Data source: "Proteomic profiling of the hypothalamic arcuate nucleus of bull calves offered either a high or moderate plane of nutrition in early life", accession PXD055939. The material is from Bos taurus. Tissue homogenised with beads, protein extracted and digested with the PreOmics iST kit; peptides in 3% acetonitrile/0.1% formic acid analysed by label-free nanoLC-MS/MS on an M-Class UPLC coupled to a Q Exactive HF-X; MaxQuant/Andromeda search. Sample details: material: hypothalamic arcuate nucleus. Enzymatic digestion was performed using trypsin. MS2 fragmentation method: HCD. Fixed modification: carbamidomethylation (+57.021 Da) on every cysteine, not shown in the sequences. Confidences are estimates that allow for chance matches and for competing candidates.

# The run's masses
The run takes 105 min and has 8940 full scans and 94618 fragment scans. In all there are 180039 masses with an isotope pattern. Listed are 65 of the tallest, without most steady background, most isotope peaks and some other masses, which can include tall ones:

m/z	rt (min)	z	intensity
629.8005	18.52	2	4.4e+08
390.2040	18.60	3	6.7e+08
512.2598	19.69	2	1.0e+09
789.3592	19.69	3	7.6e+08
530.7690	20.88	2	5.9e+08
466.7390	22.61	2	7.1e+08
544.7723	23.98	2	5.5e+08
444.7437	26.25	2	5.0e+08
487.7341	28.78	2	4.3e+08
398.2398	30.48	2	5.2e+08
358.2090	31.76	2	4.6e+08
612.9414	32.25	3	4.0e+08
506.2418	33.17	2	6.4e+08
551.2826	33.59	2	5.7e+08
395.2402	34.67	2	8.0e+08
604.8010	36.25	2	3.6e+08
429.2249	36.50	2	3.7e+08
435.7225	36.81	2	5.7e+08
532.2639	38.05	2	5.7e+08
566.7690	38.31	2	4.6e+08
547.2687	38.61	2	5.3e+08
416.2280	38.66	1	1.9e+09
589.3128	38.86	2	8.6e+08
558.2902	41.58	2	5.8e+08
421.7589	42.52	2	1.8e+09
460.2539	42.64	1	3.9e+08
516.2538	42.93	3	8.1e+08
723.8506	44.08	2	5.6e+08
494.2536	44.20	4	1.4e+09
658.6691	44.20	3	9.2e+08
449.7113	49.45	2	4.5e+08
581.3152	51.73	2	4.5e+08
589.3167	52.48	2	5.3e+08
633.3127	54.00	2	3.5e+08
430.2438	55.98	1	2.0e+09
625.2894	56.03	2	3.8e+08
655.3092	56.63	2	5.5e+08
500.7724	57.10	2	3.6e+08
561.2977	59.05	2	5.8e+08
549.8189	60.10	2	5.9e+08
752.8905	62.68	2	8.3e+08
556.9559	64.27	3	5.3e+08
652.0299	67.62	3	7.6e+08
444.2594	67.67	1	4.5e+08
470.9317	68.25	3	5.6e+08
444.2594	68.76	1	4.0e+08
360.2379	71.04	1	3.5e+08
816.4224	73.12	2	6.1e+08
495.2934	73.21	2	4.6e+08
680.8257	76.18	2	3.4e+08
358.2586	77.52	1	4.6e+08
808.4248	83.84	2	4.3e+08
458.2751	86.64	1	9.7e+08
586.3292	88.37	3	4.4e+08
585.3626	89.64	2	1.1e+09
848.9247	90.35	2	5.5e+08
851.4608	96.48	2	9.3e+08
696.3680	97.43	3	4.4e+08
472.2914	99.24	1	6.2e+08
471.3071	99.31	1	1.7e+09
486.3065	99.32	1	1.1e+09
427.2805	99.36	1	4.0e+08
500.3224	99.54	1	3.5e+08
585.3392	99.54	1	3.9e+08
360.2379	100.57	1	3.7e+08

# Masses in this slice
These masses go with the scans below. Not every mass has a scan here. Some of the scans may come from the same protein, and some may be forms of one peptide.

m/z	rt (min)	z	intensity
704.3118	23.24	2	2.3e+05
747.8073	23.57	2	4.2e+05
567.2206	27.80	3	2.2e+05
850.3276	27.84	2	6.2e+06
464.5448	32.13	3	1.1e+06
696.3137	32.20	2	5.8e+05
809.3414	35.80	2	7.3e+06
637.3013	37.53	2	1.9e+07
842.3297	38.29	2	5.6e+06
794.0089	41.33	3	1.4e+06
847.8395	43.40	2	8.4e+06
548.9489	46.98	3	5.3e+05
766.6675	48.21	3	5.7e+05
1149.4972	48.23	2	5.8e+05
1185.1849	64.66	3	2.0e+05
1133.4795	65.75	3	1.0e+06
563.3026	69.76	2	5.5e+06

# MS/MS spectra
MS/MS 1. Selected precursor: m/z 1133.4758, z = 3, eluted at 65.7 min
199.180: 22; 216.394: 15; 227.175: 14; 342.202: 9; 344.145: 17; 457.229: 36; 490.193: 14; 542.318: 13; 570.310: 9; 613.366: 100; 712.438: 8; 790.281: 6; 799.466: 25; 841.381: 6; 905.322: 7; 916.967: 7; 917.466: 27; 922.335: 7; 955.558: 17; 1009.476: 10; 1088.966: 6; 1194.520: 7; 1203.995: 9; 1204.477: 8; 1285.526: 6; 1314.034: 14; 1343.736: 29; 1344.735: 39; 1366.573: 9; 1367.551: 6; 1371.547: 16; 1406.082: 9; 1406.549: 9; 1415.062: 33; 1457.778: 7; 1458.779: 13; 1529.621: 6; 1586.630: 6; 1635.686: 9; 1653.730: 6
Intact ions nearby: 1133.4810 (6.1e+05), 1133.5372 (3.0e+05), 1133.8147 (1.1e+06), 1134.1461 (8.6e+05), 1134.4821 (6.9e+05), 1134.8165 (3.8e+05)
Peak labels:
* 1194.52 = y10
* 1366.57 = y12 +GD
* 1088.97 = y20(2+)
* 1204.00 = y22(2+) +DD
* 1285.53 = y23(2+) +Y
* 1314.03 = y24(2+) +G
* 1371.55 = y25(2+) +N(+0.98)
* 1415.06 = y26(2+) +S
* 1586.63 = y29(2+) +DDI
* 227.18 = b2 +LL
* 342.20 = b3 +D
* 457.23 = b4 +D
* 570.31 = b5 +I
* 1406.55 = y26-NH3(2+)
* 199.18 = a2
* 542.32 = a5
* 344.15 = int LDD
First choice: LLDDISN(+0.98)GYDDSEEGGHTLGDSSYSYETTEK
Certainty: high
Source protein: Microtubule associated protein 1B (MAP1B, A0A3Q1MTY6)

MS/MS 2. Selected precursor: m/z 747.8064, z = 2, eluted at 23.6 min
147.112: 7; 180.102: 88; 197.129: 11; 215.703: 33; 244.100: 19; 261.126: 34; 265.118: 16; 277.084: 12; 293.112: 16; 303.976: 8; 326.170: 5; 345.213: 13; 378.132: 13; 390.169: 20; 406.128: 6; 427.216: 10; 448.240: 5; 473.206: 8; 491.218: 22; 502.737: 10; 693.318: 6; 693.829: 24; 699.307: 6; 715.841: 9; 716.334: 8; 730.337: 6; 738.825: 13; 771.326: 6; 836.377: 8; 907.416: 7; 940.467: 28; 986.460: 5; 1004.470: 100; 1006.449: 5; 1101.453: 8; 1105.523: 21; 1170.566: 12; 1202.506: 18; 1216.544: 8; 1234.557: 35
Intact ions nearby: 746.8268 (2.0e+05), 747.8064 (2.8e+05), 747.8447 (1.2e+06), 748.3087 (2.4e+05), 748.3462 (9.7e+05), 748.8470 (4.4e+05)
Peak labels:
* 147.11 = y1 +K
* 448.24 = y4 +TAE
* 771.33 = y6 +CY
* 1101.45 = y9 +SDQ
* 1202.51 = y10 +T
* 293.11 = b2 +YE
* 265.12 = a2
First choice: YETSDQCYTAEK
Certainty: high
Source protein: Microtubule associated protein 1B (MAP1B, A0A3Q1MTY6)

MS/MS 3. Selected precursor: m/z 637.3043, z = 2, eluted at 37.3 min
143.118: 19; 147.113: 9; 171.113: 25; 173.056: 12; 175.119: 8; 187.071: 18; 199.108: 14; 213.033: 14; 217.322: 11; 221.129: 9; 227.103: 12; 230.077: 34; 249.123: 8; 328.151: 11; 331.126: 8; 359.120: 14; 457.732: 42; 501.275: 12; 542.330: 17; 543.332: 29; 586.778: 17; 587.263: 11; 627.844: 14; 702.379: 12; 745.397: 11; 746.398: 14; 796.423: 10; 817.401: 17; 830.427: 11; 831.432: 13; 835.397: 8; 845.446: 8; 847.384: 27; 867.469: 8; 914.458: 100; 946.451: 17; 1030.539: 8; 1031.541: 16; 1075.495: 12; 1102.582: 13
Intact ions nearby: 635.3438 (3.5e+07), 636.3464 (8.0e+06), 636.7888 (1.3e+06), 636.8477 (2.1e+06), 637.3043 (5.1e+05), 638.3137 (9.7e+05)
Peak labels:
* 147.11 = y1 +K
* 847.38 = y7
* 946.45 = y8 +V
* 1075.50 = y9 +E
* 586.78 = y10(2+) +P
* 199.11 = b2 +TP
* 328.15 = b3 +E
* 171.11 = a2
First choice: TPEVSAYSYEK
Certainty: very high
Source protein: Microtubule associated protein 1B (MAP1B, A0A3Q1MTY6)

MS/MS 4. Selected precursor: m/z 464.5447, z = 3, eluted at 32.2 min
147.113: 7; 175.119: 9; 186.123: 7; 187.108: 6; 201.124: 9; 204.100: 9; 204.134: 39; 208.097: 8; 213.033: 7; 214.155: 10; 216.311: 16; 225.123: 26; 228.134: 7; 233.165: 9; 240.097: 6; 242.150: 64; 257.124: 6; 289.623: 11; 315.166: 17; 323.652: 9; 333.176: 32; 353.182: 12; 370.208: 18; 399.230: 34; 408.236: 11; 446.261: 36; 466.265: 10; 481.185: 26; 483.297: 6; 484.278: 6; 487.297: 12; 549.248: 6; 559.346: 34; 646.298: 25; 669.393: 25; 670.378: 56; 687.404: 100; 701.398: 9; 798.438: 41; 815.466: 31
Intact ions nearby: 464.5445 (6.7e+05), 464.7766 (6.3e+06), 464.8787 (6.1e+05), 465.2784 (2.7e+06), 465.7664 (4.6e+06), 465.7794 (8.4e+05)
Peak labels:
* 175.12 = y1 +R
* 549.25 = y4 +MQD
* 646.30 = y5 +P
* 323.65 = y5(2+)
* 481.19 = b4
* 289.62 = b5(2+) +P
First choice: HMDPPPAPMQDR
Certainty: high
Source protein: Microtubule associated protein 1B (MAP1B, A0A3Q1MTY6)
Likely co-fragmented peptide: IQQIIEGK (2+, m/z 464.78): y1 147.11, y2 204.13, b2 242.15, y3 333.18, b3 370.21, y4 446.26, y5 559.35, y6 687.40, y7 815.47

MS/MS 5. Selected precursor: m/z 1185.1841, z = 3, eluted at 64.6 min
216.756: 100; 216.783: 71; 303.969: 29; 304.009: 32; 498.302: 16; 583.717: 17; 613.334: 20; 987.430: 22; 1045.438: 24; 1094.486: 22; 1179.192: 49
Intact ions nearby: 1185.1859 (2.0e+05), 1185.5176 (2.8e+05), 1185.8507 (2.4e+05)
Peak labels:
* 1045.44 = y19(2+)
* 498.30 = b4
* 613.33 = b5 +D
* 987.43 = b18(2+)
* 1094.49 = b20(2+) +TL
* 1179.19 = prec-H2O(3+)
First choice: RLLDDISNGYDDSEEGGHTLGDSSYSYETTEK
Certainty: low
Source protein: Microtubule associated protein 1B (MAP1B, A0A3Q1MTY6), if the peptide is right

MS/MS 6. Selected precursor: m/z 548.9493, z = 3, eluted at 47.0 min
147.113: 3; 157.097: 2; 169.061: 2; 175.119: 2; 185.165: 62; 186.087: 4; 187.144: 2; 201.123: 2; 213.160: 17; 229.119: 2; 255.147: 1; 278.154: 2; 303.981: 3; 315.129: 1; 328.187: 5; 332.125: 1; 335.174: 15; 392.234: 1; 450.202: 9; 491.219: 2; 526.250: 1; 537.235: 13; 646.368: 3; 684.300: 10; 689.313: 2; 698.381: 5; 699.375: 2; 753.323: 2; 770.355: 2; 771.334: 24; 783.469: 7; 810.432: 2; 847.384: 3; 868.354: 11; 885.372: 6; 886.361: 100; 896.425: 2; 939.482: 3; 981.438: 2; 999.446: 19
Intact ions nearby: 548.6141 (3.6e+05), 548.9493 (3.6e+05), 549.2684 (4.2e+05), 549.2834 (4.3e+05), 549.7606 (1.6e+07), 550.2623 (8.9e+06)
Peak labels:
* 147.11 = y1 +K
* 526.25 = y4 +SYE
* 689.31 = y5 +Y
* 847.38 = y7 +SA
* 698.38 = b6
* 187.14 = a2
First choice: TIRTPEVSAYSYEK at M+1
Certainty: high
Source protein: Microtubule associated protein 1B (MAP1B, A0A3Q1MTY6)

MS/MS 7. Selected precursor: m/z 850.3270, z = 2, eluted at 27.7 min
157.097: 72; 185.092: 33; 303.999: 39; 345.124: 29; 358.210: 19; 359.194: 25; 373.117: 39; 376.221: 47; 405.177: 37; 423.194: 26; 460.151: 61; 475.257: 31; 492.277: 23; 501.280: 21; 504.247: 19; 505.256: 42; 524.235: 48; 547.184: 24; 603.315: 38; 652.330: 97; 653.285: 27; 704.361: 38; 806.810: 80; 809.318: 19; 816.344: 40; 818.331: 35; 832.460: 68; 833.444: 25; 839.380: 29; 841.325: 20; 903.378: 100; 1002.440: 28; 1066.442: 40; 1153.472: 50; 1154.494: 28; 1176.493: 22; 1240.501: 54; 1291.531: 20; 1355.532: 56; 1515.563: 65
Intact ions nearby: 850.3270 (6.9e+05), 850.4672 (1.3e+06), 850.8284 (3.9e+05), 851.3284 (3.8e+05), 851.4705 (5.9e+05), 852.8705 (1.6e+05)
Peak labels:
* 423.19 = y3 +M(+15.99)EK
* 524.24 = y4 +T
* 653.29 = y5 +E
* 816.34 = y6 +Y
* 903.38 = y7 +S
* 1066.44 = y8 +Y
* 1153.47 = y9 +S
* 1240.50 = y10 +S
* 1355.53 = y11 +D
* 1515.56 = y12 +C
* 806.81 = y13(2+) +P
* 185.09 = b2 +SP
* 345.12 = b3 +C
* 460.15 = b4 +D
* 547.18 = b5 +S
* 359.19 = y3-CH4SO
* 405.18 = y3-H2O
* 839.38 = y7-CH4SO
* 1002.44 = y8-CH4SO
* 1291.53 = y11-CH4SO
* 157.10 = a2
* 818.33 = prec-CH4SO(2+)
* 841.33 = prec-H2O(2+)
* 373.12 = int PCD
First choice: SPCDSSYSYETM(+15.99)EK
Certainty: very high
Source protein: Microtubule associated protein 1B (MAP1B, A0A3Q1MTY6)

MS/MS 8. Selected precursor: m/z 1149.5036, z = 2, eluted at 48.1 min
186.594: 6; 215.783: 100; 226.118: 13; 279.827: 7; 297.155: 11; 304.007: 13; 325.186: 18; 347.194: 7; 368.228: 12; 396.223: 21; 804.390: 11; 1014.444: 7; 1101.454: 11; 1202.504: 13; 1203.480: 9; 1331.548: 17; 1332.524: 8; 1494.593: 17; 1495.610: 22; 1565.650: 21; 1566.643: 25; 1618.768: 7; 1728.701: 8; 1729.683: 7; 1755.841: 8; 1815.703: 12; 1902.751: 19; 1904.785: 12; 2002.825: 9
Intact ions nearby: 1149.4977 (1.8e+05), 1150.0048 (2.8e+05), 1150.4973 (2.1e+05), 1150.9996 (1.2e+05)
Peak labels:
* 347.19 = y3 +AEK
* 1101.45 = y9
* 1202.50 = y10 +T
* 1331.55 = y11 +E
* 1494.59 = y12 +Y
* 1565.65 = y13 +A
* 1728.70 = y14 +Y
* 1815.70 = y15 +S
* 1902.75 = y16 +S
* 297.16 = b3 +APQ
* 396.22 = b4 +V
* 804.39 = b8
* 368.23 = a4
* 325.19 = int PQV
* 1566.64 = y13+i
First choice: APQVSSYAYETSDQCYTAEK
Certainty: high
Source protein: Microtubule associated protein 1B (MAP1B, A0A3Q1MTY6)

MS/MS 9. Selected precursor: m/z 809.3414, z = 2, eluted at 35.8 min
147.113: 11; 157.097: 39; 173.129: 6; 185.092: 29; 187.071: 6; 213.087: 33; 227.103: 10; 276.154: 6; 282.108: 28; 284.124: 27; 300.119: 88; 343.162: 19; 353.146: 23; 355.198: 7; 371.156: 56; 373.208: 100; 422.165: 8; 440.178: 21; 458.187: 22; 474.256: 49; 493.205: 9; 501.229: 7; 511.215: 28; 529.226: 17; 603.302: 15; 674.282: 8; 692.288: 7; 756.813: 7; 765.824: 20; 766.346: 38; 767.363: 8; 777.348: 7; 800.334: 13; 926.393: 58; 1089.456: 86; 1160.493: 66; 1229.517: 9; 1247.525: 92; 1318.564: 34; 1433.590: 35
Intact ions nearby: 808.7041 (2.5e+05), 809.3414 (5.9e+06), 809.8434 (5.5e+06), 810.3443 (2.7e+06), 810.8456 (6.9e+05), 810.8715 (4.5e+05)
Peak labels:
* 147.11 = y1 +K
* 276.15 = y2 +E
* 373.21 = y3 +P
* 474.26 = y4 +T
* 603.30 = y5 +E
* 926.39 = y7 +CY
* 1089.46 = y8 +Y
* 1160.49 = y9 +A
* 1247.53 = y10 +S
* 1318.56 = y11 +A
* 1433.59 = y12 +D
* 765.82 = y13(2+) +P
* 185.09 = b2 +SP
* 300.12 = b3 +D
* 371.16 = b4 +A
* 458.19 = b5 +S
* 529.23 = b6 +A
* 692.29 = b7 +Y
* 355.20 = y3-H2O
* 1229.52 = y10-H2O
* 756.81 = y13-H2O(2+)
* 282.11 = b3-H2O
* 353.15 = b4-H2O
* 440.18 = b5-H2O
* 511.22 = b6-H2O
* 674.28 = b7-H2O
* 157.10 = a2
* 343.16 = a4
* 501.23 = a6
* 800.33 = prec-H2O(2+)
* 187.07 = int DA
* 213.09 = int PD
* 227.10 = int PE
* 284.12 = int PDA
First choice: SPDASAYCYETPEK
Certainty: very high
Source protein: Microtubule associated protein 1B (MAP1B, A0A3Q1MTY6)

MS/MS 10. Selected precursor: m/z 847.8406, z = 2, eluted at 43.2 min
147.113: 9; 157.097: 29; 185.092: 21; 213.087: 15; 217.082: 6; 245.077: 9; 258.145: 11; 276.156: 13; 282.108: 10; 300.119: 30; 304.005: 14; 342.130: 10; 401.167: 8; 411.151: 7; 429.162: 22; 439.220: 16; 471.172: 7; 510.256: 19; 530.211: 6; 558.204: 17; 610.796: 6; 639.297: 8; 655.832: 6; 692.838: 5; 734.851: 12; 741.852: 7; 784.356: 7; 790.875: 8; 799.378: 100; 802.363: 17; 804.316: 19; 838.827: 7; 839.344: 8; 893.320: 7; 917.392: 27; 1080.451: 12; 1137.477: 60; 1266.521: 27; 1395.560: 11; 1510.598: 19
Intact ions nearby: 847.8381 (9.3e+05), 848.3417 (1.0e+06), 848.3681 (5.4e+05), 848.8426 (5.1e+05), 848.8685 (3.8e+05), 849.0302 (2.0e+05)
Peak labels:
* 147.11 = y1 +K
* 276.16 = y2 +E
* 439.22 = y3 +Y
* 510.26 = y4 +A
* 639.30 = y5 +E
* 802.36 = y6 +Y
* 917.39 = y7 +D
* 1080.45 = y8 +Y
* 1137.48 = y9 +G
* 1266.52 = y10 +E
* 1395.56 = y11 +E
* 1510.60 = y12 +D
* 804.32 = y13(2+) +P
* 185.09 = b2 +SP
* 300.12 = b3 +D
* 429.16 = b4 +E
* 558.20 = b5 +E
* 893.32 = b8 +GYD
* 258.15 = y2-H2O
* 784.36 = y6-H2O
* 282.11 = b3-H2O
* 411.15 = b4-H2O
* 157.10 = a2
* 401.17 = a4
* 530.21 = a5
* 838.83 = prec-H2O(2+)
* 213.09 = int PD
* 217.08 = int DE-CO
* 245.08 = int DE
* 342.13 = int PDE
* 471.17 = int PDEE
First choice: SPDEEGYDYEAYEK
Certainty: very high
Source protein: Microtubule associated protein 1B (MAP1B, A0A3Q1MTY6)

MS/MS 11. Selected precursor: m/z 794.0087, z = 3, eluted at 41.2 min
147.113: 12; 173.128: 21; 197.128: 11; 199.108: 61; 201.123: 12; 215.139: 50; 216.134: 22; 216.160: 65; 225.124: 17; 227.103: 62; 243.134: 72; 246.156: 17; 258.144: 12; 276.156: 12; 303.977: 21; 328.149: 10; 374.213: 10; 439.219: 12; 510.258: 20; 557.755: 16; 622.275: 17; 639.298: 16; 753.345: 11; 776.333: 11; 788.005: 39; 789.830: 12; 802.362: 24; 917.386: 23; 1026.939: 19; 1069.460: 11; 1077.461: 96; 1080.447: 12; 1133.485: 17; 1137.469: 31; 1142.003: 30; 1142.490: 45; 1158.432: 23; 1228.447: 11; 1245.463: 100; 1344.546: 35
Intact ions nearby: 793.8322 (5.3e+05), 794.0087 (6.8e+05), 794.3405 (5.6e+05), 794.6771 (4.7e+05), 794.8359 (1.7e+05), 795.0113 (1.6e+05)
Compared with scan 10, the neutral mass is about 685.34 Da heavier. Recurring here: that scan's y2, y3, y4, y5, y6, y7, y8 and y9.
Peak labels:
* 147.11 = y1 +K
* 276.16 = y2 +E
* 439.22 = y3 +Y
* 510.26 = y4 +A
* 639.30 = y5 +E
* 802.36 = y6 +Y
* 917.39 = y7 +D
* 1080.45 = y8 +Y
* 1137.47 = y9 +G
* 1026.94 = y17(2+)
* 1077.46 = y18(2+) +T
* 227.10 = b2 +PE
* 328.15 = b3 +T
* 557.76 = b10(2+)
* 622.28 = b11(2+) +E
* 789.83 = b14(2+) +GYD
* 258.14 = y2-H2O
* 199.11 = a2
* 788.01 = prec-H2O(3+)
First choice: PETTTRSPDEEGYDYEAYEK
Certainty: very high
Source protein: Microtubule associated protein 1B (MAP1B, A0A3Q1MTY6)

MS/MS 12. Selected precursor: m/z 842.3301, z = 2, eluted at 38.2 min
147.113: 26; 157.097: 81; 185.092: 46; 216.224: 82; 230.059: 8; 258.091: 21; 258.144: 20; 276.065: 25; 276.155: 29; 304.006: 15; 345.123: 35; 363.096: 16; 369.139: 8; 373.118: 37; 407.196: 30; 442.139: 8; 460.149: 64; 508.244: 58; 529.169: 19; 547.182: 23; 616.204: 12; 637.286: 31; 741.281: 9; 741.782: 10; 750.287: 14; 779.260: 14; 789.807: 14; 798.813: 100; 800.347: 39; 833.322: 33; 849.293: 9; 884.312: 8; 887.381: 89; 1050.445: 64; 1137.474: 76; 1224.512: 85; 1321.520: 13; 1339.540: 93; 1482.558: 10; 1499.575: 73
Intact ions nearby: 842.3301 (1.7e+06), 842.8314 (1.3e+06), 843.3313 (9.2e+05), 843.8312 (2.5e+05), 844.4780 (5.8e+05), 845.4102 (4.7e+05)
Compared with scan 7, this peptide measures about 15.99 Da lighter. The peaks in common include that scan's b2, b3, b4 and b5. Moved by the same mass: scan 7's y3 to 407.20, y4 to 508.24, y5 to 637.29, y6 to 800.35, y7 to 887.38.
Peak labels:
* 147.11 = y1 +K
* 276.16 = y2 +E
* 407.20 = y3 +M
* 508.24 = y4 +T
* 637.29 = y5 +E
* 800.35 = y6 +Y
* 887.38 = y7 +S
* 1050.45 = y8 +Y
* 1137.47 = y9 +S
* 1224.51 = y10 +S
* 1339.54 = y11 +D
* 1499.58 = y12 +C
* 750.29 = y12(2+)
* 798.81 = y13(2+) +P
* 185.09 = b2 +SP
* 345.12 = b3 +C
* 460.15 = b4 +D
* 547.18 = b5 +S
* 884.31 = b8 +SYS
* 258.14 = y2-H2O
* 1321.52 = y11-H2O
* 741.28 = y12-H2O(2+)
* 789.81 = y13-H2O(2+)
* 442.14 = b4-H2O
* 529.17 = b5-H2O
* 616.20 = b6-H2O
* 779.26 = b7-H2O
* 157.10 = a2
* 833.32 = prec-H2O(2+)
* 258.09 = int PC
* 276.07 = int CD
* 363.10 = int CDS
* 373.12 = int PCD
* 741.78 = y12-H2O(2+)+i
First choice: SPCDSSYSYETMEK
Certainty: very high
Source protein: Microtubule associated protein 1B (MAP1B, A0A3Q1MTY6)

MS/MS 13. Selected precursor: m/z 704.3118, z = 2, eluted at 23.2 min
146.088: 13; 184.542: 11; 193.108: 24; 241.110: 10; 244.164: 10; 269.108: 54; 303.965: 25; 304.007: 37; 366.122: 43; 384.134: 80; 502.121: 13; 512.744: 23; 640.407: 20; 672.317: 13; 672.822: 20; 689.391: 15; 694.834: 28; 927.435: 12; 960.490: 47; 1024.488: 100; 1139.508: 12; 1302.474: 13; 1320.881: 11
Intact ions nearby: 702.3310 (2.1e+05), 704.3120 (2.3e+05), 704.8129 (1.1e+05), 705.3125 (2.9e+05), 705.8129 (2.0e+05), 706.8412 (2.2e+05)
Peak labels:
* 927.44 = y8
* 1024.49 = y9 +P
* 512.74 = y9(2+)
* 1139.51 = y10 +D
* 269.11 = b2 +HM
* 384.13 = b3 +D
* 960.49 = y9-CH4SO
* 366.12 = b3-H2O
* 241.11 = a2
First choice: HMDPPPAPM(+15.99)QDR
Certainty: high
Source protein: Microtubule associated protein 1B (MAP1B, A0A3Q1MTY6)

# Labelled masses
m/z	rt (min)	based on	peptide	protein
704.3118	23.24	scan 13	HMDPPPAPM(+15.99)QDR	MAP1B
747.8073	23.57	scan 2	YETSDQCYTAEK	MAP1B
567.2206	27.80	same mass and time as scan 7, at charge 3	SPCDSSYSYETM(+15.99)EK	MAP1B
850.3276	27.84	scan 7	SPCDSSYSYETM(+15.99)EK	MAP1B
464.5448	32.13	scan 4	HMDPPPAPMQDR	MAP1B
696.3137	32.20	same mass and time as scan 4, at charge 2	HMDPPPAPMQDR	MAP1B
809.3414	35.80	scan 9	SPDASAYCYETPEK	MAP1B
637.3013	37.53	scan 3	TPEVSAYSYEK	MAP1B
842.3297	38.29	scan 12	SPCDSSYSYETMEK	MAP1B
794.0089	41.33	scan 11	PETTTRSPDEEGYDYEAYEK	MAP1B
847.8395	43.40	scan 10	SPDEEGYDYEAYEK	MAP1B
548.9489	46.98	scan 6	TIRTPEVSAYSYEK at M+1	MAP1B
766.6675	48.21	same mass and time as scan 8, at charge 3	APQVSSYAYETSDQCYTAEK	MAP1B
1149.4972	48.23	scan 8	APQVSSYAYETSDQCYTAEK	MAP1B
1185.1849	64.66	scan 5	RLLDDISNGYDDSEEGGHTLGDSSYSYETTEK (uncertain)	MAP1B, if the peptide is right
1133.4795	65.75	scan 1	LLDDISN(+0.98)GYDDSEEGGHTLGDSSYSYETTEK	MAP1B
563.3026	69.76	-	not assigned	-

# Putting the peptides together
- Scans 1, 2, 3, 4, 6, 7, 8, 9, 10, 11, 12 and 13: 10 peptides of Microtubule associated protein 1B (MAP1B, A0A3Q1MTY6). These scans cover residues 1870-1889, 1910-1923, 1958-1971, 1978-2008, 2029-2042, 2046-2065 and 2192-2203 of its 2463 residues. Scan 5 may belong here too.